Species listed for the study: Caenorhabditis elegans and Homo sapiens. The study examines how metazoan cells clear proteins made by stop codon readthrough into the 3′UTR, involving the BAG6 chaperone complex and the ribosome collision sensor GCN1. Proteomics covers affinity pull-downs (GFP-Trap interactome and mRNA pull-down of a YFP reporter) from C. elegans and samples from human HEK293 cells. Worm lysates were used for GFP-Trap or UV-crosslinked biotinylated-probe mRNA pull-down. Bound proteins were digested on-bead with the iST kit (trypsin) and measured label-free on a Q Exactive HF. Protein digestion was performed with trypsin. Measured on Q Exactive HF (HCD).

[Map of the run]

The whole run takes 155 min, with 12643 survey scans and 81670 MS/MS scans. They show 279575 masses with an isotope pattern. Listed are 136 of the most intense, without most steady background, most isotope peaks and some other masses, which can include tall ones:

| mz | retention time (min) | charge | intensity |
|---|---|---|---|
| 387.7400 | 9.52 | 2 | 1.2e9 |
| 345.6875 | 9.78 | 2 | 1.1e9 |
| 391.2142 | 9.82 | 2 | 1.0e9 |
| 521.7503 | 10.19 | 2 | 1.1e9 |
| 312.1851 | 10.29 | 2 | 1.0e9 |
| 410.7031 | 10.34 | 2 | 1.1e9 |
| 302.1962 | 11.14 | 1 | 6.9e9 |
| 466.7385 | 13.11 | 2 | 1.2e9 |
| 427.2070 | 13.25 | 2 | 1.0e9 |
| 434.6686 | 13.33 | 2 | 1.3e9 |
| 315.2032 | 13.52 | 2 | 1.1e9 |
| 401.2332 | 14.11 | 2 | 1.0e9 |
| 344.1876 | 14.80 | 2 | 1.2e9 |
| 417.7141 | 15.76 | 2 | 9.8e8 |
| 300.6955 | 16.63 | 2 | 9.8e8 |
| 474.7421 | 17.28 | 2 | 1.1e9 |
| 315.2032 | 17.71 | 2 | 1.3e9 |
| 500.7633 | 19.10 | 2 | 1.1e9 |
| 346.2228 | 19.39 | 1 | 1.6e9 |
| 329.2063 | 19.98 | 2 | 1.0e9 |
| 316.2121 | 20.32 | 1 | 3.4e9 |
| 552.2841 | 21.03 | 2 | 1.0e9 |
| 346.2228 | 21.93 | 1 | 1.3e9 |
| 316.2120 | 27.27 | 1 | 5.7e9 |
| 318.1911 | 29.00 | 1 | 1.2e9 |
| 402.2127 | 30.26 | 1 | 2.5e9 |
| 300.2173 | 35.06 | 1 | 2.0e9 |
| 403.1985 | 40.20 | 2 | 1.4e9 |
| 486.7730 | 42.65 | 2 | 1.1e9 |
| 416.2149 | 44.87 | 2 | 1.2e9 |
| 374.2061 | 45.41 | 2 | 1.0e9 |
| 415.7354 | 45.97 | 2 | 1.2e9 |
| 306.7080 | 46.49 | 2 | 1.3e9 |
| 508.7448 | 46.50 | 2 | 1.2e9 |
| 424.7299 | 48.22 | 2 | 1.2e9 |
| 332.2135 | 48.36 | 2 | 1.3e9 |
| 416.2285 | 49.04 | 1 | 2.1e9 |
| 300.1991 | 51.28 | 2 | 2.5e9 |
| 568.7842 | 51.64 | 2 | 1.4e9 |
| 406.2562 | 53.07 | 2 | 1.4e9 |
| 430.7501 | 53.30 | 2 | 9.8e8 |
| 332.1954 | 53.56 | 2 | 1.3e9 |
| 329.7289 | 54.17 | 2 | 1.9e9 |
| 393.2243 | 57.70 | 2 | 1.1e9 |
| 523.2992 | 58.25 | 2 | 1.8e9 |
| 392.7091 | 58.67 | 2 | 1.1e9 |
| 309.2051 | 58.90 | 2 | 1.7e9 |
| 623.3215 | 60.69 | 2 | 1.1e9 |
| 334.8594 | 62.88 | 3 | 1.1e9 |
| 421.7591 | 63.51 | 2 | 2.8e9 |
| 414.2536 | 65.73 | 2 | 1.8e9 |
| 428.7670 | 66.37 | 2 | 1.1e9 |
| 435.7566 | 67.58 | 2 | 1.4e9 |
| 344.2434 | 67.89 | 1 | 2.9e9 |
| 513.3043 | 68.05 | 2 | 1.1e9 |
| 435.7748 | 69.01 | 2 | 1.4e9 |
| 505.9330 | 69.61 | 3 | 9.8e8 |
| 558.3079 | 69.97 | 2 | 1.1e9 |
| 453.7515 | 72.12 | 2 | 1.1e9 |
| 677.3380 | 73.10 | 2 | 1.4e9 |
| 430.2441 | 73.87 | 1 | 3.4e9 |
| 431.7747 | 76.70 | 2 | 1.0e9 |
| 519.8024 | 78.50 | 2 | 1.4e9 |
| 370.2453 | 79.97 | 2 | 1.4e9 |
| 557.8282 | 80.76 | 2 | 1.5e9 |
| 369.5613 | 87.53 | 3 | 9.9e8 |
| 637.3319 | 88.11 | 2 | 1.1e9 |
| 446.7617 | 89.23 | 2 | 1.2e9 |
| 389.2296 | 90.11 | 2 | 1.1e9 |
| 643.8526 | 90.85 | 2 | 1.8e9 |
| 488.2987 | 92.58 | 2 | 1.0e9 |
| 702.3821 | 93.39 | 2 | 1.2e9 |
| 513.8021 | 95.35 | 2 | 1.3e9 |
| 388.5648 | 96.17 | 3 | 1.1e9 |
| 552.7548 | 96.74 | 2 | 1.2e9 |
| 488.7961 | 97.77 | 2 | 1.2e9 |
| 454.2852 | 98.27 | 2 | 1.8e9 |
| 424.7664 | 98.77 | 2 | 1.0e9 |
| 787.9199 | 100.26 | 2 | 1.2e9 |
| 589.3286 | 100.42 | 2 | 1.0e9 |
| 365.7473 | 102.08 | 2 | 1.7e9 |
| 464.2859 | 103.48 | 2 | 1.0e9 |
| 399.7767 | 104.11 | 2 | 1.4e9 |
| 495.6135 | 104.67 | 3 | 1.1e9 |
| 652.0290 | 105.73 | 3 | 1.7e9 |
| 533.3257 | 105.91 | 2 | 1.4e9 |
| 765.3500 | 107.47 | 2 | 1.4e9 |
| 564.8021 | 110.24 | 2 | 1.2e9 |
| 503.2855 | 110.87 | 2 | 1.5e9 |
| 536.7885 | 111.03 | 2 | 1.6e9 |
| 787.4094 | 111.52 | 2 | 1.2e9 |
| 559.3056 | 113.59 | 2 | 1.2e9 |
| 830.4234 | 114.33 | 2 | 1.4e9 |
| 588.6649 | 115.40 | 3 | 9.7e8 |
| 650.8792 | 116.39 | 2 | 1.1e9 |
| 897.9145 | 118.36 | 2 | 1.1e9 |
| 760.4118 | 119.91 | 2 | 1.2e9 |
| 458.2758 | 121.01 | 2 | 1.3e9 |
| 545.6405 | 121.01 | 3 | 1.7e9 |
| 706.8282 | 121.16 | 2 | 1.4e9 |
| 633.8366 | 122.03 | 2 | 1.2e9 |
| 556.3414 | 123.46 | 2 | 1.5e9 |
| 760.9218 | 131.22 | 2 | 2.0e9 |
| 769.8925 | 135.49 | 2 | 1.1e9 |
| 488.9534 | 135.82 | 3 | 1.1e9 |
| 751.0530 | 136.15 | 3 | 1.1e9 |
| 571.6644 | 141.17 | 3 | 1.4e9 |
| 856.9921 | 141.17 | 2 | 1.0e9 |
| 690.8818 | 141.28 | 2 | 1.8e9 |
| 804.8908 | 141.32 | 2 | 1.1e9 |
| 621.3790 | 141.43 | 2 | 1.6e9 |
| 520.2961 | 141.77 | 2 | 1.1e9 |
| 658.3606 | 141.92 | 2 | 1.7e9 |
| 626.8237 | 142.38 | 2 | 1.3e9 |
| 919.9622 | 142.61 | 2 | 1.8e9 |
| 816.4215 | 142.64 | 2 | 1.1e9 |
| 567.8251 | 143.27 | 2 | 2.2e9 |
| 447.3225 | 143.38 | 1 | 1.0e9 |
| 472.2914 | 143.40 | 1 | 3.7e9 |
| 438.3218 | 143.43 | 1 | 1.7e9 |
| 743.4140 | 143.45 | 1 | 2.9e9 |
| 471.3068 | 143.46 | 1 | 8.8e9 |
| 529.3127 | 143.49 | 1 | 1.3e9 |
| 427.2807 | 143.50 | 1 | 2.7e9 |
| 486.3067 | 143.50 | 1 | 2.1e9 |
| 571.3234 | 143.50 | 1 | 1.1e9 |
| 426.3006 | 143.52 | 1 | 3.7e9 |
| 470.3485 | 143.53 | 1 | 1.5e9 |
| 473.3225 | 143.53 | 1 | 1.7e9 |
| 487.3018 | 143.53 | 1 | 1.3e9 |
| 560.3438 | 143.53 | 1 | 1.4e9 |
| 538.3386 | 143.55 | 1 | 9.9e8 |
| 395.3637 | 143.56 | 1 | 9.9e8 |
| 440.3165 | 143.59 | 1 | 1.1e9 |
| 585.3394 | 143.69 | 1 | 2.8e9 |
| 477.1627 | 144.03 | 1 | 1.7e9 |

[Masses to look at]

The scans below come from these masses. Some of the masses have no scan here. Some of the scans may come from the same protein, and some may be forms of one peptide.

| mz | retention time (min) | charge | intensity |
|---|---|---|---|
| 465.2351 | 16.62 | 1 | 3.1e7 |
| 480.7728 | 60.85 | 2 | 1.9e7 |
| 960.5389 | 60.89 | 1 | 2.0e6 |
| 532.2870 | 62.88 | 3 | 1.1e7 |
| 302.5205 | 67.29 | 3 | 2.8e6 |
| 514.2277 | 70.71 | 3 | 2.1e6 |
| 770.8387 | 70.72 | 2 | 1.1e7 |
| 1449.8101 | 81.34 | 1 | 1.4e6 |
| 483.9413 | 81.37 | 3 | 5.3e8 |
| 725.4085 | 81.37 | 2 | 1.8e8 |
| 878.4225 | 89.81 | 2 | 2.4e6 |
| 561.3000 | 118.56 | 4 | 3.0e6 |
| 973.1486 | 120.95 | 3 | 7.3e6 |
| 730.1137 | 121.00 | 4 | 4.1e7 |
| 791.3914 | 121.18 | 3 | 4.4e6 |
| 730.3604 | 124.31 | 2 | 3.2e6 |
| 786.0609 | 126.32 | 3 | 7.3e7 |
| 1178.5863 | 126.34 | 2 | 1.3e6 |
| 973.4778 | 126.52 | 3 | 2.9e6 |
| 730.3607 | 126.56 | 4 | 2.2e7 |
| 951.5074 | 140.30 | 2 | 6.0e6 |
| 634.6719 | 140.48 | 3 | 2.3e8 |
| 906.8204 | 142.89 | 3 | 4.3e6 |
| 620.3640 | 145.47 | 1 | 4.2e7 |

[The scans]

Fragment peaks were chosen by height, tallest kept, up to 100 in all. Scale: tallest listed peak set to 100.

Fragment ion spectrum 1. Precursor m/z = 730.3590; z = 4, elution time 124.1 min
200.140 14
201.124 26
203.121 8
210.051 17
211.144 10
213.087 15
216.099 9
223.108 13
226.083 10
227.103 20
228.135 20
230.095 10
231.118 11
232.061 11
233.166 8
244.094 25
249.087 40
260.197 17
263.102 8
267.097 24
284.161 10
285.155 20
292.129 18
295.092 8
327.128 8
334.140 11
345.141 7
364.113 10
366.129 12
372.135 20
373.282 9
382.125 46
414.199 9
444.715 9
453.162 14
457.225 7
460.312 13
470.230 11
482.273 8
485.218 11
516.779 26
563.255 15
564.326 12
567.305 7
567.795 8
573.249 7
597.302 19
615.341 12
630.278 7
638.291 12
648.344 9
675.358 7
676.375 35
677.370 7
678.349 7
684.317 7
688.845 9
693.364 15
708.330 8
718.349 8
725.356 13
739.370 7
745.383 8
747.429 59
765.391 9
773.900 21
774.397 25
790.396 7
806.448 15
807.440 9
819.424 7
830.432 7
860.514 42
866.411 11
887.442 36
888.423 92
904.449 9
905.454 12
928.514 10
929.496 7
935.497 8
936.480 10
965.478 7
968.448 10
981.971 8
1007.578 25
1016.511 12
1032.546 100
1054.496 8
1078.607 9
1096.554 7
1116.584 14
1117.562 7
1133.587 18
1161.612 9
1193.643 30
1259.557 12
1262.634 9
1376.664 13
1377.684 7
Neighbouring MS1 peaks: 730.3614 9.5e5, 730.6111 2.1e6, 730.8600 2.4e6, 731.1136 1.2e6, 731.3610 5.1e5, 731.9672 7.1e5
Candidate: YQN[+0.9840]RIPDPC[+57.0215]NIGLNETPEIENRFK (prob. 0.95)
Source protein: ATP synthase subunit d, mitochondrial (atp-5, Q17763)
Annotation: 564.326 y4, 693.364 y5, 806.448 y6, 935.497 y7, 1032.546 y8, 516.779 y8^2, 1133.587 y9, 567.305 y9^2, 1262.634 y10, 1376.664 y11, 688.845 y11^2, 745.383 y12^2, 773.900 y13^2, 830.432 y14^2, 292.129 b2, 563.255 b4, 888.423 b7, 444.715 b7^2, 573.249 b9^2, 1259.557 b10, 630.278 b10^2, 675.358 y5-H2O, 1116.584 y9-NH3, 765.391 y13-NH3^2, 968.448 b8-NH3, 285.155 internal-NIG, 327.128 internal-NET-H2O, 345.141 internal-NET, 372.135 internal-PC[+57.0215]N, 414.199 internal-GLNE, 482.273 internal-N[+0.9840]RIP, 485.218 internal-PC[+57.0215]NI, 739.370 internal-PEIENR, 774.397 y13^2+i

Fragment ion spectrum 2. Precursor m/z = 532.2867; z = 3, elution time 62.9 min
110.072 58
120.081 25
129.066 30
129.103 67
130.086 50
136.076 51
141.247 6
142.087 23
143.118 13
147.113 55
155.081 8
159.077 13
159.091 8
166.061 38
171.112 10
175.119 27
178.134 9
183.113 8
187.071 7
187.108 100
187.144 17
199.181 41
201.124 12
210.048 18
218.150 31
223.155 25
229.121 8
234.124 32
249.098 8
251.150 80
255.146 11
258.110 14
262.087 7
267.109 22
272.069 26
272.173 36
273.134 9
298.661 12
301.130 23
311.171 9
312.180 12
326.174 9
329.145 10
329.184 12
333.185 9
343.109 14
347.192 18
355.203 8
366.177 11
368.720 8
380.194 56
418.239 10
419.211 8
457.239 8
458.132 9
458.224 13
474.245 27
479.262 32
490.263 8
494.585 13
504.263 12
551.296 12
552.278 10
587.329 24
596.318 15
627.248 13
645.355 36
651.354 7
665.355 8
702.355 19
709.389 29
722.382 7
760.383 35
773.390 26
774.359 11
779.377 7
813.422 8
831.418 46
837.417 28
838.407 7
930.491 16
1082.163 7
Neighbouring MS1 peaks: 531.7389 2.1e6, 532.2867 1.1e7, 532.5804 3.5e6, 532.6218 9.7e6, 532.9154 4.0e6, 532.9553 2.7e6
Candidate: LHEVK[+58.0055]VADGLQEAK (prob. 0.75)
Source protein: ATP synthase subunit d, mitochondrial (atp-5, Q17763), if the peptide is right
Annotation: 147.113 y1, 218.150 y2, 347.192 y3, 645.355 y6, 760.383 y7, 831.418 y8, 930.491 y9, 251.150 b2, 380.194 b3, 479.262 b4, 665.355 b5, 333.185 b5^2, 418.239 b7^2, 504.263 b9^2, 129.103 y1-H2O, 130.086 y1-NH3, 201.124 y2-NH3, 329.184 y3-H2O, 457.239 y4-H2O, 458.224 y4-NH3, 229.121 y4-H2O^2, 813.422 y8-H2O, 223.155 a2, 329.145 internal-QEA, 366.177 internal-HEV, 552.278 internal-HEVK[+58.0055], 110.072 H immonium

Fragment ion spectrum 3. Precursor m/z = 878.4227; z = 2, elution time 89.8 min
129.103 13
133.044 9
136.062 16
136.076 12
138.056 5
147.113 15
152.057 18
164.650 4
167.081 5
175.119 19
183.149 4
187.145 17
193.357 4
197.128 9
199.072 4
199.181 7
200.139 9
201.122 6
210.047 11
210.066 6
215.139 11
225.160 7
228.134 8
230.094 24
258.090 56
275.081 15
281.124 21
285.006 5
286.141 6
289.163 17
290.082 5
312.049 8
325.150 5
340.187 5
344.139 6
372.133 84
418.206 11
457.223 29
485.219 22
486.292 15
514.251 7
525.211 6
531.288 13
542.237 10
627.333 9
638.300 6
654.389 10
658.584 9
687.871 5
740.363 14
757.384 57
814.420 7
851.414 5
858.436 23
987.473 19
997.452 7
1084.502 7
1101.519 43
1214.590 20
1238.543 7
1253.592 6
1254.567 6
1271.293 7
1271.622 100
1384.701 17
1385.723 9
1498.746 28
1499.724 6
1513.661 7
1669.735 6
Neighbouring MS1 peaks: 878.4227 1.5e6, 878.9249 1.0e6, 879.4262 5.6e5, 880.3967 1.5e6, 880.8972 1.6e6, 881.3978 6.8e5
Candidate: PC[+57.0215]NIGLNETPEIENR (prob. 0.99)
Source protein: ATP synthase subunit d, mitochondrial (atp-5, Q17763)
Annotation: 175.119 y1, 289.163 y2, 418.206 y3, 531.288 y4, 757.384 y6, 858.436 y7, 987.473 y8, 1101.519 y9, 1214.590 y10, 1271.622 y11, 1384.701 y12, 1498.746 y13, 258.090 b2, 372.133 b3, 485.219 b4, 542.237 b5, 740.363 y6-NH3, 1084.502 y9-NH3, 1253.592 y11-H2O, 525.211 b5-NH3, 638.300 b6-NH3, 230.094 a2, 344.139 a3, 457.223 a4, 200.139 internal-NI-CO, 228.134 internal-NI, 275.081 internal-C[+57.0215]N, 340.187 internal-PEI, 133.044 C(cam) immonium

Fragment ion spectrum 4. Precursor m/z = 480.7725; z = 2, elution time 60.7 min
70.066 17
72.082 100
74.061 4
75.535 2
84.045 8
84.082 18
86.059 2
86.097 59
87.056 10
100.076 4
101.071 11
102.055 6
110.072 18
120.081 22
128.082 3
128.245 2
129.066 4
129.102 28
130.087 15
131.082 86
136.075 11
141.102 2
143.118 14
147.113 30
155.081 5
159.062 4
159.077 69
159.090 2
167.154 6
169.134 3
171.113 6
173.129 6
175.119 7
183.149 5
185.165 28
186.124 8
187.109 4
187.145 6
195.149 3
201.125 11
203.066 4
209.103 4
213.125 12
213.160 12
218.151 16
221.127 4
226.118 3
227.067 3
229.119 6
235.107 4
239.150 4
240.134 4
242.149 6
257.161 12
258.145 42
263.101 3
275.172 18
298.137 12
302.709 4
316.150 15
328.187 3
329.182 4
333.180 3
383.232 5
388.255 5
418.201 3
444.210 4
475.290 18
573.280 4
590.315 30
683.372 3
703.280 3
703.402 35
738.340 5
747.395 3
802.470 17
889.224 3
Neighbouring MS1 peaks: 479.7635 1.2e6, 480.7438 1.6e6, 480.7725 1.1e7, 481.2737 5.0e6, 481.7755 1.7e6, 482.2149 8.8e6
Candidate: SAVLDSLQK (prob. 0.99)
Source protein: ATP synthase subunit d, mitochondrial (atp-5, Q17763)
Annotation: 147.113 y1, 275.172 y2, 388.255 y3, 475.290 y4, 590.315 y5, 703.402 y6, 802.470 y7, 159.077 b2, 258.145 b3, 129.102 y1-H2O, 130.087 y1-NH3, 257.161 y2-H2O, 240.134 b3-H2O, 131.082 a2, 143.118 internal-AV-CO, 171.113 internal-AV, 173.129 internal-SL-CO, 185.165 internal-VL-CO, 201.125 internal-SL, 203.066 internal-DS, 213.160 internal-VL, 229.119 internal-LD, 242.149 internal-LQ, 316.150 internal-LDS, 328.187 internal-VLD, 329.182 internal-SLQ, 444.210 internal-DSLQ, 72.082 V immonium, 84.045 Q-NH3 immonium, 84.082 K-NH3 immonium, 86.097 L/I immonium, 101.071 Q immonium

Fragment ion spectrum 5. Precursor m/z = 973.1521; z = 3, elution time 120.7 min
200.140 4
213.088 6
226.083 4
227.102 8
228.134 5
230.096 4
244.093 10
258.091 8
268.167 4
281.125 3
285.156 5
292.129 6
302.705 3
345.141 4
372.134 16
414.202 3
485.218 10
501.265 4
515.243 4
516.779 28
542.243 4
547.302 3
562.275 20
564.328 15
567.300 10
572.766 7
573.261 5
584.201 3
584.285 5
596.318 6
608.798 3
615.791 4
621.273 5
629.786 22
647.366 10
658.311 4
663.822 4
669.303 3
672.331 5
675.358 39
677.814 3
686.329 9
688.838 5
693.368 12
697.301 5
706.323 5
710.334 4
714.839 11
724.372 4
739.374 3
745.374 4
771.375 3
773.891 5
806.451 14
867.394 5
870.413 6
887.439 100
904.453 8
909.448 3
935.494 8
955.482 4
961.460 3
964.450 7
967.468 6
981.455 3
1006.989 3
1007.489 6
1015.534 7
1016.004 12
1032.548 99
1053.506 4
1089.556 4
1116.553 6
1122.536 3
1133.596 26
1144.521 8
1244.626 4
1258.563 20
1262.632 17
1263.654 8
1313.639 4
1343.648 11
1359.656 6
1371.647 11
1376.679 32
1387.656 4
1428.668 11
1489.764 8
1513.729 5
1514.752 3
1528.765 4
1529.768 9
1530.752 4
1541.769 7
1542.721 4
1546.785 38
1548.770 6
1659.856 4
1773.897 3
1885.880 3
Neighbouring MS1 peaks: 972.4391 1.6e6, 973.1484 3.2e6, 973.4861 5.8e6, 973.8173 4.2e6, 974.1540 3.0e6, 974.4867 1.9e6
Compared with scan 1, this peptide measures about 0.97 Da lighter. Shared peaks include that scan's y8^2, y9, y9^2, y10, y11, y11^2, y12^2 and y13^2. Shifted by that mass, divided by the ion's charge: that scan's b4 to 562.275, b7 to 887.439, b9^2 to 572.766, b10 to 1258.563, b10^2 to 629.786.
Candidate: YQNRIPDPC[+57.0215]NIGLNETPEIENRFK (prob. 0.99)
Source protein: ATP synthase subunit d, mitochondrial (atp-5, Q17763)
Annotation: 564.328 y4, 693.368 y5, 806.451 y6, 935.494 y7, 1032.548 y8, 516.779 y8^2, 1133.596 y9, 567.300 y9^2, 1262.632 y10, 1376.679 y11, 688.838 y11^2, 1489.764 y12, 745.374 y12^2, 1546.785 y13, 773.891 y13^2, 1659.856 y14, 1773.897 y15, 967.468 y16^2, 1016.004 y17^2, 1313.639 y22^2, 292.129 b2, 562.275 b4, 675.358 b5, 887.439 b7, 1144.521 b9, 572.766 b9^2, 1258.563 b10, 629.786 b10^2, 1371.647 b11, 686.329 b11^2, 1428.668 b12, 714.839 b12^2, 1541.769 b13, 771.375 b13^2, 1885.880 b16, 547.302 y4-NH3, 1015.534 y8-NH3, 1116.553 y9-NH3, 1244.626 y10-H2O, 1359.656 y11-NH3, 1528.765 y13-H2O, 1529.768 y13-NH3, 1006.989 y17-H2O^2, 1007.489 y17-NH3^2, 870.413 b7-NH3, 621.273 b10-NH3^2, 677.814 b11-NH3^2, 706.323 b12-NH3^2, 647.366 a5, 1343.648 a11, 200.140 internal-NI-CO, 213.088 internal-PD, 226.083 internal-NE-H2O, 227.102 internal-PE, 228.134 internal-NI, 230.096 internal-PC[+57.0215]-CO, 244.093 internal-NE, 258.091 internal-PC[+57.0215], 285.156 internal-NIG, 345.141 internal-NET, 372.134 internal-PC[+57.0215]N, 485.218 internal-PC[+57.0215]NI, 542.243 internal-PC[+57.0215]NIG, 697.301 internal-PDPC[+57.0215]NI, 739.374 internal-PEIENR

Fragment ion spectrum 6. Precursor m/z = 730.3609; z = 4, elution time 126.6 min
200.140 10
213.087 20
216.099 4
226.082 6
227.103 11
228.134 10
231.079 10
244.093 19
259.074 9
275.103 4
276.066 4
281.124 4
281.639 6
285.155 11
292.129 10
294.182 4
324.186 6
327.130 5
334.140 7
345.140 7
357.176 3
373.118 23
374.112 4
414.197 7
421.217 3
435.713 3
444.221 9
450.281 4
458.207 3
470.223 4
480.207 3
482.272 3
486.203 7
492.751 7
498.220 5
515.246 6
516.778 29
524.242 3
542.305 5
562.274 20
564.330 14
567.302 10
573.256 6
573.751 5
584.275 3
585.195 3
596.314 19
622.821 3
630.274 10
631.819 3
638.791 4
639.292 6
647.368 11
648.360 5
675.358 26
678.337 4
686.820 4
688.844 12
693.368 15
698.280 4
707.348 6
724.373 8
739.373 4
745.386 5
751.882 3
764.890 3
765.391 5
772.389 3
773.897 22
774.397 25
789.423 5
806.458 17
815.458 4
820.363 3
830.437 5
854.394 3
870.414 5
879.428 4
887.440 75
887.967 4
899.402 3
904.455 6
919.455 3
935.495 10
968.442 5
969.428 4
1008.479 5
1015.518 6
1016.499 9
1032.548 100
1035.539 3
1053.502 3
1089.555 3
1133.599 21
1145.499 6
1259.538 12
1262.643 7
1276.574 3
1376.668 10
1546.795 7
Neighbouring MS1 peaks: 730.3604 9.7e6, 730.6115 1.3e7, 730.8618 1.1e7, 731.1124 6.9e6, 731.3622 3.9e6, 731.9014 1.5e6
The same precursor as scan 1, but 3 min later. A modification may sit on another residue here, which would move the fragments between the two sites. Shared peaks include that scan's y9, y9^2, y10, y11, y11^2, y12^2, y13^2 and y14^2.
Candidate: YQNRIPDPC[+57.0215]N[+0.9840]IGLNETPEIENRFK (prob. 0.90)
Source protein: ATP synthase subunit d, mitochondrial (atp-5, Q17763)
Annotation: 294.182 y2, 450.281 y3, 564.330 y4, 693.368 y5, 806.458 y6, 935.495 y7, 1032.548 y8, 516.778 y8^2, 1133.599 y9, 567.302 y9^2, 1262.643 y10, 631.819 y10^2, 1376.668 y11, 688.844 y11^2, 745.386 y12^2, 1546.795 y13, 773.897 y13^2, 830.437 y14^2, 887.967 y15^2, 1016.499 y17^2, 292.129 b2, 562.274 b4, 281.639 b4^2, 675.358 b5, 887.440 b7, 444.221 b7^2, 492.751 b8^2, 1259.538 b10, 630.274 b10^2, 686.820 b11^2, 789.423 y6-NH3, 1015.518 y8-NH3, 622.821 y10-H2O^2, 764.890 y13-H2O^2, 765.391 y13-NH3^2, 879.428 y15-NH3^2, 275.103 b2-NH3, 870.414 b7-NH3, 435.713 b7-NH3^2, 647.368 a5, 200.140 internal-LN-CO, 213.087 internal-PD, 216.099 internal-NE-CO, 226.082 internal-NE-H2O, 227.103 internal-PE, 228.134 internal-LN, 244.093 internal-NE, 276.066 internal-C[+57.0215]N[+0.9840], 285.155 internal-GLN, 327.130 internal-NET-H2O, 345.140 internal-NET, 357.176 internal-LNE, 373.118 internal-DPC[+57.0215], 414.197 internal-GLNE, 482.272 internal-RIPD, 486.203 internal-PC[+57.0215]N[+0.9840]I, 585.195 internal-PDPC[+57.0215]N[+0.9840], 698.280 internal-PDPC[+57.0215]N[+0.9840]I, 739.373 internal-PEIENR, 774.397 y13^2+i

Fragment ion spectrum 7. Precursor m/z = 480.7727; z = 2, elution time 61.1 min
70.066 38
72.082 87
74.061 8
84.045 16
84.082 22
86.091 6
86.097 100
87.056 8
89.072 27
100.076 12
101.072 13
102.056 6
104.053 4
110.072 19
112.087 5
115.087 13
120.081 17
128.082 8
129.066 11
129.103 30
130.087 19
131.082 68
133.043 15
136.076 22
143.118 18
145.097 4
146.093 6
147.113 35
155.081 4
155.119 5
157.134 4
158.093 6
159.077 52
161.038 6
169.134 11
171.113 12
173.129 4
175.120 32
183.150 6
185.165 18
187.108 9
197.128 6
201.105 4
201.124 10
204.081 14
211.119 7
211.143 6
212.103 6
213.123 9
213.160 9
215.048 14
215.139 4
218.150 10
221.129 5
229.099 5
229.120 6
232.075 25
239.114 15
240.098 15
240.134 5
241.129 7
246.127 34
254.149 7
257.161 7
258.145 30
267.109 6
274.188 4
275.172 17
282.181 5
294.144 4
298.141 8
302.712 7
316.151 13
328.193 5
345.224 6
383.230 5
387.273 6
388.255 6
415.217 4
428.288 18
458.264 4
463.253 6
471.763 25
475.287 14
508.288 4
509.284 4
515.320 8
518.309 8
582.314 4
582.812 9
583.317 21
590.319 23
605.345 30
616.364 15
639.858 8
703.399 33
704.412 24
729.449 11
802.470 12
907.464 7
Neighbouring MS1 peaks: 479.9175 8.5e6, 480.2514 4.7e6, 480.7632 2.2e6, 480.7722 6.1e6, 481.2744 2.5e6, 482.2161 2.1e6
Same precursor as scan 4 and at about the same time. Shared peaks include that scan's b3, y1, y2, y3, y4, y5, y6 and y7.
Candidate: SAVLDSLQK (prob. 0.99)
Source protein: ATP synthase subunit d, mitochondrial (atp-5, Q17763)
Annotation: 147.113 y1, 275.172 y2, 388.255 y3, 475.287 y4, 590.319 y5, 703.399 y6, 802.470 y7, 159.077 b2, 258.145 b3, 129.103 y1-H2O, 130.087 y1-NH3, 257.161 y2-H2O, 458.264 y4-NH3, 240.134 b3-H2O, 131.082 a2, 471.763 prec-H2O^2, 298.141 internal-LDS-H2O, 316.151 internal-LDS, 415.217 internal-VLDS, 72.082 V immonium, 84.045 Q-NH3 immonium, 84.082 K-NH3 immonium, 86.097 L/I immonium, 101.072 Q immonium

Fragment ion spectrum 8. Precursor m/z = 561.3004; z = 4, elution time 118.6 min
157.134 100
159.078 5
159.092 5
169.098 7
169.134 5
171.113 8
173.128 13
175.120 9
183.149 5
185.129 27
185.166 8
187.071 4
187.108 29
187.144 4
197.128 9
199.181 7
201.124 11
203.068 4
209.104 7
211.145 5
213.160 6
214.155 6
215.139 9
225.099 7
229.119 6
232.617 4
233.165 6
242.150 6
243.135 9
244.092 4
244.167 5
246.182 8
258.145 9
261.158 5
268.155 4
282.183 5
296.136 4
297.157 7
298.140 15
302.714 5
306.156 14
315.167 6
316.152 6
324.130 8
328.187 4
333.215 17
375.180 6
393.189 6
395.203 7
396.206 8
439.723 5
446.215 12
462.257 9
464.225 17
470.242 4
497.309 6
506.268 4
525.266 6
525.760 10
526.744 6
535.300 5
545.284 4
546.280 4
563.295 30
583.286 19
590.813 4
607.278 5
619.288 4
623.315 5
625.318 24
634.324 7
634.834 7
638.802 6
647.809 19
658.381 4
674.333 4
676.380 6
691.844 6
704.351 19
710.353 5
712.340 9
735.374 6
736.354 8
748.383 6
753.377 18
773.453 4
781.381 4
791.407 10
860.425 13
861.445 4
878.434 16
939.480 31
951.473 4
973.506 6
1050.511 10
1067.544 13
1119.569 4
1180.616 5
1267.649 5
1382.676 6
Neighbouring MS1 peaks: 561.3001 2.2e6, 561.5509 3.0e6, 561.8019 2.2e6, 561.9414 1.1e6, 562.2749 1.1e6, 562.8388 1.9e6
Candidate: ALPAHSAVLDSLQK[+58.0055]QYESVK (prob. 0.75)
Source protein: ATP synthase subunit d, mitochondrial (atp-5, Q17763), if the peptide is right
Annotation: 246.182 y2, 333.215 y3, 462.257 y4, 625.318 y5, 753.377 y6, 939.480 y7, 470.242 y7^2, 1067.544 y8, 1180.616 y9, 590.813 y9^2, 1267.649 y10, 634.324 y10^2, 1382.676 y11, 691.844 y11^2, 748.383 y12^2, 185.129 b2, 282.183 b3, 735.374 y6-H2O, 736.354 y6-NH3, 1050.511 y8-NH3, 525.266 y8-H2O^2, 525.760 y8-NH3^2, 157.134 a2, 258.145 internal-SAV, 296.136 internal-AHS, 298.140 internal-LDS-H2O, 306.156 internal-PAH, 316.152 internal-LDS, 328.187 internal-VLD, 393.189 internal-PAHS, 395.203 internal-HSAV, 464.225 internal-PAHSA, 563.295 internal-PAHSAV

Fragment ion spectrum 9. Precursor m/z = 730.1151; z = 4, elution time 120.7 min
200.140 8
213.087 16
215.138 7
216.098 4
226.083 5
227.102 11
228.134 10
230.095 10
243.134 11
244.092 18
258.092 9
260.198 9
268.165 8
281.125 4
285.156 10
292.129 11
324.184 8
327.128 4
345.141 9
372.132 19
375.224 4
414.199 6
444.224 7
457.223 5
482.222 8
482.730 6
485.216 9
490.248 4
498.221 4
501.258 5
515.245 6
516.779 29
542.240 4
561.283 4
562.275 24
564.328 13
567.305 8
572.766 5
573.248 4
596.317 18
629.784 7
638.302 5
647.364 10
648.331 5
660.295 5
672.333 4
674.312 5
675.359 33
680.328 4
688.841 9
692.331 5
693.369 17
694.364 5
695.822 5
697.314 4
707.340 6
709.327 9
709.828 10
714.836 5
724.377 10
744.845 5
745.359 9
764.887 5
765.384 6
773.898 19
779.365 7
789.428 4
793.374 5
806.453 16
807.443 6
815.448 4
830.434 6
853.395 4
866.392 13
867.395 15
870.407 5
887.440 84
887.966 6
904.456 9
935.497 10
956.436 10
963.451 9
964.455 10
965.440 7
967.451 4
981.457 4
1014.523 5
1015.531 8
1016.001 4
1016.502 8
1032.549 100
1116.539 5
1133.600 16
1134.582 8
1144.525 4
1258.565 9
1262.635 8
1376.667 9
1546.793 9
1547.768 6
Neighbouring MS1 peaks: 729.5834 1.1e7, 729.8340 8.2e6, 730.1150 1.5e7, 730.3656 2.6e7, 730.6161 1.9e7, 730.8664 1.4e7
The same neutral mass as scan 5, at another charge and at about the same time. Shared peaks include scan 5's y9, y9^2, y10, y11, y11^2, y13, y13^2 and y17^2.
Candidate: YQNRIPDPC[+57.0215]NIGLNETPEIENRFK (prob. 0.99)
Source protein: ATP synthase subunit d, mitochondrial (atp-5, Q17763)
Annotation: 564.328 y4, 693.369 y5, 806.453 y6, 935.497 y7, 1032.549 y8, 516.779 y8^2, 1133.600 y9, 567.305 y9^2, 1262.635 y10, 1376.667 y11, 688.841 y11^2, 1546.793 y13, 773.898 y13^2, 830.434 y14^2, 1016.001 y17^2, 292.129 b2, 562.275 b4, 675.359 b5, 887.440 b7, 444.224 b7^2, 1144.525 b9, 572.766 b9^2, 1258.565 b10, 629.784 b10^2, 714.836 b12^2, 789.428 y6-NH3, 1015.531 y8-NH3, 680.328 y11-NH3^2, 764.887 y13-H2O^2, 765.384 y13-NH3^2, 870.407 b7-NH3, 647.364 a5, 200.140 internal-NI-CO, 213.087 internal-PD, 215.138 internal-EI-CO, 216.098 internal-NE-CO, 226.083 internal-NE-H2O, 227.102 internal-PE, 228.134 internal-NI, 230.095 internal-PC[+57.0215]-CO, 243.134 internal-EI, 244.092 internal-NE, 258.092 internal-PC[+57.0215], 285.156 internal-NIG, 327.128 internal-NET-H2O, 345.141 internal-NET, 372.132 internal-PC[+57.0215]N, 414.199 internal-GLNE, 485.216 internal-PC[+57.0215]NI, 542.240 internal-PC[+57.0215]NIG, 1016.502 y17^2+i

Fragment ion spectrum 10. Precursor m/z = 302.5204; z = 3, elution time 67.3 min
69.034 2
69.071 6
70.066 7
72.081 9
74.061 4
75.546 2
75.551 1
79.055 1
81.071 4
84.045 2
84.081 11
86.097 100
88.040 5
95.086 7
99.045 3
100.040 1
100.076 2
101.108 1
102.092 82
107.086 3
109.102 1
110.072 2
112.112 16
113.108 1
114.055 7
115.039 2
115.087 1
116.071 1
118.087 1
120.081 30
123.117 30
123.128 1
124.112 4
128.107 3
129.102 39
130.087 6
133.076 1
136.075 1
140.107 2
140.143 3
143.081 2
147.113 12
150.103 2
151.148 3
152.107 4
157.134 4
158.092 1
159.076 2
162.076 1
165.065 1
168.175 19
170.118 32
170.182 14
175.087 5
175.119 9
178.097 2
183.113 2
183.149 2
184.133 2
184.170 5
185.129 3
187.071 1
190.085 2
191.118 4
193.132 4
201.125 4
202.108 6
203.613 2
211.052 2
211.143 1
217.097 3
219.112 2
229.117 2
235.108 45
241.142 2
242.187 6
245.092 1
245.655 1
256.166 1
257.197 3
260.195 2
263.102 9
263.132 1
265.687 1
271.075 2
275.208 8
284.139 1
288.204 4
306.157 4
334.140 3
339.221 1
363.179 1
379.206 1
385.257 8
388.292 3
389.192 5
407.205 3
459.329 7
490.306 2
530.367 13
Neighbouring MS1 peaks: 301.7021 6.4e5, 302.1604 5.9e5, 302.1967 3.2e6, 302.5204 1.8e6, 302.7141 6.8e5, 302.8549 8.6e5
Candidate: IDFAALKK (prob. 0.99)
Source protein: ATP synthase subunit d, mitochondrial (atp-5, Q17763)
Annotation: 147.113 y1, 74.061 y1^2, 275.208 y2, 388.292 y3, 459.329 y4, 530.367 y5, 265.687 y5^2, 339.221 y6^2, 229.117 b2, 129.102 y1-H2O, 130.087 y1-NH3, 257.197 y2-H2O, 201.125 a2, 256.166 internal-AAL, 334.140 internal-DFA, 84.081 K-NH3 immonium, 86.097 L/I immonium, 88.040 D immonium, 101.108 K immonium, 120.081 F immonium

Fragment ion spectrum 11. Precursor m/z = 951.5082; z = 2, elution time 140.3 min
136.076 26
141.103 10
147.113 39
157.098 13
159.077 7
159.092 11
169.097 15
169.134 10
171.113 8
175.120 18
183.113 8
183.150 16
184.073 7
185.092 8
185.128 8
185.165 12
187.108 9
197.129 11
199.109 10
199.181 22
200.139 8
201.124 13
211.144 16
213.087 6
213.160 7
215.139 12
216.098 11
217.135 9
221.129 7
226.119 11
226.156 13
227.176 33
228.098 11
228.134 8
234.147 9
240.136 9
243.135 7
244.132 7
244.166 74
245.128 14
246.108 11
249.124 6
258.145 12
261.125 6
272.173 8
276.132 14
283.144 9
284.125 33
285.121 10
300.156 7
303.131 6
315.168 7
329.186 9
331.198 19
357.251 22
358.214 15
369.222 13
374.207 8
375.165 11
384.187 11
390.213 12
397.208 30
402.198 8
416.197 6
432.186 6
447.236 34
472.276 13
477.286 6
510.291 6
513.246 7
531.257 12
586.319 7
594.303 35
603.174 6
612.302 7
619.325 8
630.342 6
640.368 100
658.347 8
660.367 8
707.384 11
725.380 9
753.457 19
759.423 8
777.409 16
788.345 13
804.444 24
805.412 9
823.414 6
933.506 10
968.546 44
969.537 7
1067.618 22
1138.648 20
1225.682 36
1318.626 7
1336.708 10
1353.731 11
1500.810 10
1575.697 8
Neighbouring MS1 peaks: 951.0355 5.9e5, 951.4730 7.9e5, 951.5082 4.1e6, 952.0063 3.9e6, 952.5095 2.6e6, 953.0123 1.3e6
Candidate: GVSGTFQSAVSQLPADLPK (prob. 0.99)
Source protein: ATP synthase subunit d, mitochondrial (atp-5, Q17763)
Annotation: 147.113 y1, 244.166 y2, 357.251 y3, 472.276 y4, 640.368 y6, 753.457 y7, 968.546 y9, 1067.618 y10, 1138.648 y11, 1225.682 y12, 1353.731 y13, 1500.810 y14, 157.098 b2, 244.132 b3, 402.198 b5, 226.156 y2-H2O, 1336.708 y13-NH3, 226.119 b3-H2O, 283.144 b4-H2O, 384.187 b5-H2O, 531.257 b6-H2O, 374.207 a5, 228.098 internal-SGT-H2O, 240.136 internal-SAV-H2O, 246.108 internal-SGT, 258.145 internal-SAV, 284.125 internal-PAD, 300.156 internal-ADL, 315.168 internal-VSQ, 329.186 internal-SQL, 397.208 internal-LPAD

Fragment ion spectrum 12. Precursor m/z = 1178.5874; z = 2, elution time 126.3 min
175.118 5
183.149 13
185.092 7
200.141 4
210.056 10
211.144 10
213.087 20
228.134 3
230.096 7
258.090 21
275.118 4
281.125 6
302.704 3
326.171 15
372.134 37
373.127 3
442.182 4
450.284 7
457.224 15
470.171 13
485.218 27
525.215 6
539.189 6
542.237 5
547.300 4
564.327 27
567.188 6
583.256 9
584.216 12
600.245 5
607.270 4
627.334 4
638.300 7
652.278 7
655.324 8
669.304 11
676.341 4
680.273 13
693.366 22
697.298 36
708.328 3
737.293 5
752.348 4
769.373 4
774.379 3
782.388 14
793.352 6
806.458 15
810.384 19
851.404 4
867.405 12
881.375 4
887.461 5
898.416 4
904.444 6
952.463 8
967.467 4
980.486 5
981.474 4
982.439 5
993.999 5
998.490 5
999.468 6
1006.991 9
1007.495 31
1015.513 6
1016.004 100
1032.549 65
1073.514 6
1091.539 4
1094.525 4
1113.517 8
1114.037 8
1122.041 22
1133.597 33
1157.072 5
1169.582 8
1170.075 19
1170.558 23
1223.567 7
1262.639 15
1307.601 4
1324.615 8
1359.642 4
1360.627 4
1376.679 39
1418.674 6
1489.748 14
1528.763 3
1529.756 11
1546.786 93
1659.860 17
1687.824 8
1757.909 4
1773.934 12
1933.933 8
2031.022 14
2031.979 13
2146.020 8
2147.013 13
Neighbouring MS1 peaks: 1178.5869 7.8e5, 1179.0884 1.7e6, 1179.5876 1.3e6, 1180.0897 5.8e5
Compared with scan 9, this peptide measures about 561.27 Da lighter. Recurring here: scan 9's y5, y6, y8, y9, y10, y11, y13 and y17^2. Shifted by that mass: that scan's b7 to 326.171 (b3 here), b9 to 583.256 (b5 here), b10 to 697.298 (b6 here).
Candidate: IPDPC[+57.0215]NIGLNETPEIENRFK (prob. 0.99)
Source protein: ATP synthase subunit d, mitochondrial (atp-5, Q17763)
Annotation: 450.284 y3, 564.327 y4, 693.366 y5, 806.458 y6, 1032.549 y8, 1133.597 y9, 1262.639 y10, 1376.679 y11, 1489.748 y12, 1546.786 y13, 1659.860 y14, 1773.934 y15, 887.461 y15^2, 1933.933 y16, 967.467 y16^2, 2031.022 y17, 1016.004 y17^2, 2146.020 y18, 1073.514 y18^2, 1122.041 y19^2, 211.144 b2, 326.171 b3, 583.256 b5, 697.298 b6, 810.384 b7, 867.405 b8, 980.486 b9, 1094.525 b10, 1223.567 b11, 1324.615 b12, 547.300 y4-NH3, 676.341 y5-NH3, 1015.513 y8-NH3, 1359.642 y11-NH3, 1528.763 y13-H2O, 1529.756 y13-NH3, 1006.991 y17-H2O^2, 1007.495 y17-NH3^2, 1113.517 y19-NH3^2, 680.273 b6-NH3, 793.352 b7-NH3, 1307.601 b12-NH3, 183.149 a2, 669.304 a6, 782.388 a7, 1169.582 prec-H2O^2, 1170.075 prec-NH3^2, 185.092 internal-PD-CO, 200.141 internal-NI-CO, 213.087 internal-PD, 228.134 internal-NI, 230.096 internal-PC[+57.0215]-CO, 258.090 internal-PC[+57.0215], 372.134 internal-PC[+57.0215]N, 470.171 internal-PDPC[+57.0215], 485.218 internal-PC[+57.0215]NI, 542.237 internal-PC[+57.0215]NIG, 584.216 internal-PDPC[+57.0215]N, 655.324 internal-PC[+57.0215]NIGL, 2147.013 y18+i

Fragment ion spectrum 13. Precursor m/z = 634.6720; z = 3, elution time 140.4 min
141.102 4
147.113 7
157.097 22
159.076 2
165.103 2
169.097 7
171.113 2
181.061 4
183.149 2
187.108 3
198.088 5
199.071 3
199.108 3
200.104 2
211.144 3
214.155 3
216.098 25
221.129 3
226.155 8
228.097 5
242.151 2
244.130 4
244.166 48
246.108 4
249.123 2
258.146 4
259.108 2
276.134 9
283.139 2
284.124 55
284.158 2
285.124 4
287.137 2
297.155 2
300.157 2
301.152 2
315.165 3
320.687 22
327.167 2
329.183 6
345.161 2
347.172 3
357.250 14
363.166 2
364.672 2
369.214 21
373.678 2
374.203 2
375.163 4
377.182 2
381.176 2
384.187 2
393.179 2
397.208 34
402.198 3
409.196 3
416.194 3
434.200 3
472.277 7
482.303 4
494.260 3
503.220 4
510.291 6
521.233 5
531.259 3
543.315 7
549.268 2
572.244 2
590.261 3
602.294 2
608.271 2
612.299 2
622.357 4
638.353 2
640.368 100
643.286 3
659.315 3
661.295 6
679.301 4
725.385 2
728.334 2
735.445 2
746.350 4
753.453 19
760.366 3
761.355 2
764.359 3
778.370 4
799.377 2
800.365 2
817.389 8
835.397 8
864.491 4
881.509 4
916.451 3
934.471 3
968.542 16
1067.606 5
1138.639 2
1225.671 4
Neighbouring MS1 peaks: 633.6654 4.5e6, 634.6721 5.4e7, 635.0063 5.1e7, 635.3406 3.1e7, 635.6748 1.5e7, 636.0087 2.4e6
The same neutral mass as scan 11, in a different charge state and at about the same time. Shared peaks include that scan's y3, y4, y6, y7, y9, y10, y11 and y12.
Candidate: GVSGTFQSAVSQLPADLPK (prob. 0.99)
Source protein: ATP synthase subunit d, mitochondrial (atp-5, Q17763)
Annotation: 147.113 y1, 244.166 y2, 357.250 y3, 472.277 y4, 543.315 y5, 640.368 y6, 320.687 y6^2, 753.453 y7, 881.509 y8, 968.542 y9, 1067.606 y10, 1138.639 y11, 1225.671 y12, 157.097 b2, 244.130 b3, 301.152 b4, 402.198 b5, 549.268 b6, 764.359 b8, 835.397 b9, 934.471 b10, 226.155 y2-H2O, 622.357 y6-H2O, 735.445 y7-H2O, 864.491 y8-NH3, 283.139 b4-H2O, 384.187 b5-H2O, 531.259 b6-H2O, 659.315 b7-H2O, 746.350 b8-H2O, 817.389 b9-H2O, 916.451 b10-H2O, 374.203 a5, 141.102 internal-PA-CO, 159.076 internal-GT, 169.097 internal-PA, 171.113 internal-AV, 183.149 internal-LP-CO, 187.108 internal-VS, 198.088 internal-QS-H2O, 211.144 internal-LP, 214.155 internal-QL-CO, 216.098 internal-QS, 221.129 internal-TF-CO, 228.097 internal-SGT-H2O, 242.151 internal-QL, 246.108 internal-SGT, 249.123 internal-TF, 258.146 internal-SAV, 276.134 internal-FQ, 284.124 internal-PAD, 287.137 internal-QSA, 297.155 internal-VSQ-H2O, 300.157 internal-ADL, 315.165 internal-VSQ, 329.183 internal-SQL, 363.166 internal-FQS, 377.182 internal-TFQ, 393.179 internal-SGTF, 397.208 internal-LPAD, 494.260 internal-PADLP

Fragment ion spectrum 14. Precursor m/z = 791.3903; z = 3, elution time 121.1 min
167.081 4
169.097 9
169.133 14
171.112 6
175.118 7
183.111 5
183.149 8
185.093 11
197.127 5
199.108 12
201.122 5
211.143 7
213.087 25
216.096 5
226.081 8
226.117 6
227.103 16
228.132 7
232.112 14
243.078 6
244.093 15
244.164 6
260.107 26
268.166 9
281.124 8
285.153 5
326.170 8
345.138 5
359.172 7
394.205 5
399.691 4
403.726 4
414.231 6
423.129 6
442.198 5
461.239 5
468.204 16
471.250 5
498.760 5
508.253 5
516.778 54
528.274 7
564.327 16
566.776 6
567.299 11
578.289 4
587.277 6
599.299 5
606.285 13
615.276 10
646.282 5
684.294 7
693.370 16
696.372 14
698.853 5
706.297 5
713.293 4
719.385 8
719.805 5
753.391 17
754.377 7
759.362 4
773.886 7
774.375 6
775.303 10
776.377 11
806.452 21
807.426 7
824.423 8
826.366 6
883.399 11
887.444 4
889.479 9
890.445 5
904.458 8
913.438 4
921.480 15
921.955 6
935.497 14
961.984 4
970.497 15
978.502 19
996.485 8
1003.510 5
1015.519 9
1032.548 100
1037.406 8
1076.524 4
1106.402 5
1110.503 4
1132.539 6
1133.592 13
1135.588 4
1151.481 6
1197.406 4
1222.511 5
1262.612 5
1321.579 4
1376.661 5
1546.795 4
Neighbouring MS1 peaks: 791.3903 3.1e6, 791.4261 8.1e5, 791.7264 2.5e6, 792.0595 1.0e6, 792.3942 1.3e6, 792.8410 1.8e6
Compared with scan 12, the neutral mass is about 15.99 Da heavier. Recurring here: scan 12's y4, y5, y6, y8, y9, y11, y13 and y15^2. Shifted by that mass: scan 12's b6 to 713.293, b7 to 826.366, b8 to 883.399, b9 to 996.485, b10 to 1110.503.
Candidate: IPDP[+15.9949]C[+57.0215]NIGLNETPEIENRFK (prob. 0.85)
Source protein: ATP synthase subunit d, mitochondrial (atp-5, Q17763)
Annotation: 564.327 y4, 693.370 y5, 806.452 y6, 403.726 y6^2, 935.497 y7, 1032.548 y8, 516.778 y8^2, 1133.592 y9, 567.299 y9^2, 1376.661 y11, 1546.795 y13, 773.886 y13^2, 887.444 y15^2, 211.143 b2, 326.170 b3, 713.293 b6, 826.366 b7, 883.399 b8, 996.485 b9, 1110.503 b10, 1015.519 y8-NH3, 183.149 a2, 285.153 internal-NIG, 345.138 internal-NET

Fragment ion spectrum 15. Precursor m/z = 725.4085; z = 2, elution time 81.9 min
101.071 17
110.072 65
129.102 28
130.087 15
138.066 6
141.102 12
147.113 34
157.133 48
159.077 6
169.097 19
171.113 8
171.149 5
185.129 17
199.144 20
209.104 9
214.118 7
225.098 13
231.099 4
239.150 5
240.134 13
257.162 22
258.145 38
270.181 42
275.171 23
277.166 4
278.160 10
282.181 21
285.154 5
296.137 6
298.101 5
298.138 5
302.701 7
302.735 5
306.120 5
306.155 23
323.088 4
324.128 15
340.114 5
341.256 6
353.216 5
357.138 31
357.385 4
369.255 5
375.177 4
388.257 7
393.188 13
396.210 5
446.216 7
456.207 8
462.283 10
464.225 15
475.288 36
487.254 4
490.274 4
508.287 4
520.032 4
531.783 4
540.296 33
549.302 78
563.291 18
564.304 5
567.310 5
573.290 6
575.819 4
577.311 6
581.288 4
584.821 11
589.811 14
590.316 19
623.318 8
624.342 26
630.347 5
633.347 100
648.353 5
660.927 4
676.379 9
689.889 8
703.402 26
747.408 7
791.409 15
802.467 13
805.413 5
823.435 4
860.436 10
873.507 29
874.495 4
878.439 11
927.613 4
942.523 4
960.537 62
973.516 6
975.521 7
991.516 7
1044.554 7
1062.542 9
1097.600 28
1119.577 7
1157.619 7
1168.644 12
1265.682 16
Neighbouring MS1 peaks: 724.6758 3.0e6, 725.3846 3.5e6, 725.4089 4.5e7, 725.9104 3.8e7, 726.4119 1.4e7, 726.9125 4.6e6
Against scan 7, this peptide measures about 489.27 Da heavier. Shared peaks include that scan's y1, y2, y3, y4, y5, y6 and y7. Moved by the same mass: scan 7's b2 to 648.353 (b7 here), b3 to 747.408 (b8 here).
Candidate: ALPAHSAVLDSLQK (prob. 0.99)
Source protein: ATP synthase subunit d, mitochondrial (atp-5, Q17763)
Annotation: 147.113 y1, 275.171 y2, 388.257 y3, 475.288 y4, 590.316 y5, 703.402 y6, 802.467 y7, 873.507 y8, 960.537 y9, 1097.600 y10, 549.302 y10^2, 1168.644 y11, 584.821 y11^2, 1265.682 y12, 633.347 y12^2, 689.889 y13^2, 185.129 b2, 282.181 b3, 353.216 b4, 490.274 b5, 577.311 b6, 648.353 b7, 747.408 b8, 975.521 b10, 531.783 b11^2, 129.102 y1-H2O, 130.087 y1-NH3, 257.162 y2-H2O, 258.145 y2-NH3, 573.290 y5-NH3, 942.523 y9-H2O, 540.296 y10-H2O^2, 575.819 y11-H2O^2, 624.342 y12-H2O^2, 1044.554 b11-H2O, 1157.619 b12-H2O, 157.133 a2, 462.283 a5, 141.102 internal-PA-CO, 159.077 internal-SA, 169.097 internal-PA, 171.113 internal-AV, 209.104 internal-AH, 225.098 internal-HS, 296.137 internal-AHS, 306.155 internal-PAH, 393.188 internal-PAHS, 464.225 internal-PAHSA, 563.291 internal-PAHSAV, 101.071 Q immonium, 110.072 H immonium

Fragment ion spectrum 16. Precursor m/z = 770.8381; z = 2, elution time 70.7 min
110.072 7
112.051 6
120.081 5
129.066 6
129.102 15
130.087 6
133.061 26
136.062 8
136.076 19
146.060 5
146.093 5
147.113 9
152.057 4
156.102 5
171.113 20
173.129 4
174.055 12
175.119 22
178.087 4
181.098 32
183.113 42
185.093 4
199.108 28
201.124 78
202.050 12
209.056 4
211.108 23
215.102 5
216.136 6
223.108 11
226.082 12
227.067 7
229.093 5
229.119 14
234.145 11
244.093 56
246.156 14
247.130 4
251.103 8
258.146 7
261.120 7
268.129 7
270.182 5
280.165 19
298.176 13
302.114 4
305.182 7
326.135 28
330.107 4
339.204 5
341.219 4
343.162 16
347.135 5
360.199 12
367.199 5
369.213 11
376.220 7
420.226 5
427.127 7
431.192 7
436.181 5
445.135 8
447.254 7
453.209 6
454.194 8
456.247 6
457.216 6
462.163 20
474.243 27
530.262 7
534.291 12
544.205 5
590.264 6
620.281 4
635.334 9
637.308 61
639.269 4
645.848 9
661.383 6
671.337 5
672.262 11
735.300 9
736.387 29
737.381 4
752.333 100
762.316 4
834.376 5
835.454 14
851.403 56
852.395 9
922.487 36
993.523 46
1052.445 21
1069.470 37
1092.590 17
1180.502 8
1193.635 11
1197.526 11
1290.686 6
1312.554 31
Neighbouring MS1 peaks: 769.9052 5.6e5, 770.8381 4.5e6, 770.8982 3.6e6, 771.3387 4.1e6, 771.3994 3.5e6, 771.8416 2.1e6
Candidate: EVDQW[+31.9898]VDYNNAR (prob. 0.90)
Source protein: ATP synthase subunit d, mitochondrial (atp-5, Q17763)
Annotation: 175.119 y1, 246.156 y2, 360.199 y3, 474.243 y4, 637.308 y5, 752.333 y6, 851.403 y7, 1069.470 y8, 1197.526 y9, 1312.554 y10, 229.119 b2, 457.216 y4-NH3, 620.281 y5-NH3, 735.300 y6-NH3, 834.376 y7-NH3, 1052.445 y8-NH3, 1180.502 y9-NH3, 590.264 y9-H2O^2, 211.108 b2-H2O, 326.135 b3-H2O, 454.194 b4-H2O, 672.262 b5-H2O, 201.124 a2, 762.316 prec-NH3^2, 215.102 internal-VD, 229.093 internal-NN, 244.093 internal-DQ, 343.162 internal-VDQ, 347.135 internal-QW[+31.9898], 462.163 internal-DQW[+31.9898], 136.076 Y immonium

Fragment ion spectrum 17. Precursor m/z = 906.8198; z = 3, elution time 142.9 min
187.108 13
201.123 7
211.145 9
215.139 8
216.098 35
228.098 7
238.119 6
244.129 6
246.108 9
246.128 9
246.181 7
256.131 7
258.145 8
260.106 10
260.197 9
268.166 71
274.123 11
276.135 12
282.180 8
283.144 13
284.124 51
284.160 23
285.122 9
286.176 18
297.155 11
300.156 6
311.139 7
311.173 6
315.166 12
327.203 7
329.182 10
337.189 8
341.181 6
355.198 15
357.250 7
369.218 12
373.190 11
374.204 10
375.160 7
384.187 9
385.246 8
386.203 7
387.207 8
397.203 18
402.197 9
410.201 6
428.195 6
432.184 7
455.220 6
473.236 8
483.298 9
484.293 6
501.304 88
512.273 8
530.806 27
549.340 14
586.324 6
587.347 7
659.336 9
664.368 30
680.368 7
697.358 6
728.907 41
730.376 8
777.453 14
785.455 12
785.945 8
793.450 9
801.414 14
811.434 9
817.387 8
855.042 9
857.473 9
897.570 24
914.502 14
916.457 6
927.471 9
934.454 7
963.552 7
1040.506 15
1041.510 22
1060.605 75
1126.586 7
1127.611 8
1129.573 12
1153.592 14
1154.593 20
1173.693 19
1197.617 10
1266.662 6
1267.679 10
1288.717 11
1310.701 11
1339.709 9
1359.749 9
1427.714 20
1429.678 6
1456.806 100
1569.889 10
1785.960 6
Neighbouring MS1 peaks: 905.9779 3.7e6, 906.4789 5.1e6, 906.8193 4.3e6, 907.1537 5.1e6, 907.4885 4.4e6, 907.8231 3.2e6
Against scan 11, the neutral mass is about 816.44 Da heavier. Recurring here: scan 11's b3 and b5. Shifted by that mass: scan 11's y1 to 963.552 (y8 here), y2 to 1060.605 (y9 here), y3 to 1173.693 (y10 here), y4 to 1288.717 (y11 here), y6 to 1456.806 (y13 here).
Candidate: GVSGTFQSAVSQLPADLPK[+58.0055]IDFAALK (prob. 0.75)
Source protein: ATP synthase subunit d, mitochondrial (atp-5, Q17763), if the peptide is right
Annotation: 260.197 y2, 549.340 y5, 664.368 y6, 777.453 y7, 963.552 y8, 1060.605 y9, 530.806 y9^2, 1173.693 y10, 587.347 y10^2, 1288.717 y11, 1359.749 y12, 1456.806 y13, 728.907 y13^2, 1569.889 y14, 785.455 y14^2, 244.129 b3, 402.197 b5, 385.246 y4-NH3, 283.144 b4-H2O, 384.187 b5-H2O, 817.387 b9-H2O, 916.457 b10-H2O, 374.204 a5, 228.098 internal-SGT-H2O, 246.108 internal-SGT, 258.145 internal-SAV, 282.180 internal-LPA, 284.124 internal-PAD, 297.155 internal-VSQ-H2O, 300.156 internal-ADL, 311.173 internal-SQL-H2O, 315.166 internal-VSQ, 329.182 internal-SQL, 386.203 internal-QSAV, 512.273 internal-DLPK[+58.0055], 730.376 internal-PK[+58.0055]IDFA

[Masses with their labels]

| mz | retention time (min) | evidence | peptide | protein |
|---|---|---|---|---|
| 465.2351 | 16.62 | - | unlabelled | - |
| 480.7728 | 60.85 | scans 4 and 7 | SAVLDSLQK | atp-5 |
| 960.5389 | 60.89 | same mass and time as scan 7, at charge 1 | SAVLDSLQK | atp-5 |
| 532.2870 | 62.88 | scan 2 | LHEVK[+58.0055]VADGLQEAK (uncertain) | atp-5, if the peptide is right |
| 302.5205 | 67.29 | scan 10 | IDFAALKK | atp-5 |
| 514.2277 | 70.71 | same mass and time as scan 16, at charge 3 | EVDQW[+31.9898]VDYNNAR | atp-5 |
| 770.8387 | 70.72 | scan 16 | EVDQW[+31.9898]VDYNNAR | atp-5 |
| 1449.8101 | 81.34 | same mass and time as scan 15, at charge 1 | ALPAHSAVLDSLQK | atp-5 |
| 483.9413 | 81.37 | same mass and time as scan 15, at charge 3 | ALPAHSAVLDSLQK | atp-5 |
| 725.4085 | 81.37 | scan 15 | ALPAHSAVLDSLQK | atp-5 |
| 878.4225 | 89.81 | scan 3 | PC[+57.0215]NIGLNETPEIENR | atp-5 |
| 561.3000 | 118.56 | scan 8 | ALPAHSAVLDSLQK[+58.0055]QYESVK (uncertain) | atp-5, if the peptide is right |
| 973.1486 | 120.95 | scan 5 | YQNRIPDPC[+57.0215]NIGLNETPEIENRFK | atp-5 |
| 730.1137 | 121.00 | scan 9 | YQNRIPDPC[+57.0215]NIGLNETPEIENRFK | atp-5 |
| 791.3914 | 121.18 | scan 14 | IPDP[+15.9949]C[+57.0215]NIGLNETPEIENRFK | atp-5 |
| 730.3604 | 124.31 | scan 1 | YQN[+0.9840]RIPDPC[+57.0215]NIGLNETPEIENRFK | atp-5 |
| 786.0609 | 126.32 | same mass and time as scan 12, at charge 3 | IPDPC[+57.0215]NIGLNETPEIENRFK | atp-5 |
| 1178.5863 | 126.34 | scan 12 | IPDPC[+57.0215]NIGLNETPEIENRFK | atp-5 |
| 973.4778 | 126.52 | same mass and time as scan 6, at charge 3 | YQNRIPDPC[+57.0215]N[+0.9840]IGLNETPEIENRFK | atp-5 |
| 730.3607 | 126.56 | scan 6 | YQNRIPDPC[+57.0215]N[+0.9840]IGLNETPEIENRFK | atp-5 |
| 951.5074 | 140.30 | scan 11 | GVSGTFQSAVSQLPADLPK | atp-5 |
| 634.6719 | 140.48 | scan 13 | GVSGTFQSAVSQLPADLPK | atp-5 |
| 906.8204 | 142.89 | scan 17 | GVSGTFQSAVSQLPADLPK[+58.0055]IDFAALK (uncertain) | atp-5, if the peptide is right |
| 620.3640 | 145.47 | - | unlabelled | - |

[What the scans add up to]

- Scans 1, 3, 4, 5, 6, 7, 9, 10, 11, 12, 13, 14, 15 and 16: 8 peptides of ATP synthase subunit d, mitochondrial (atp-5, Q17763). These scans cover residues 35-75, 94-105 and 154-177 of its 191 residues. Scans 2, 8 and 17 may belong here too.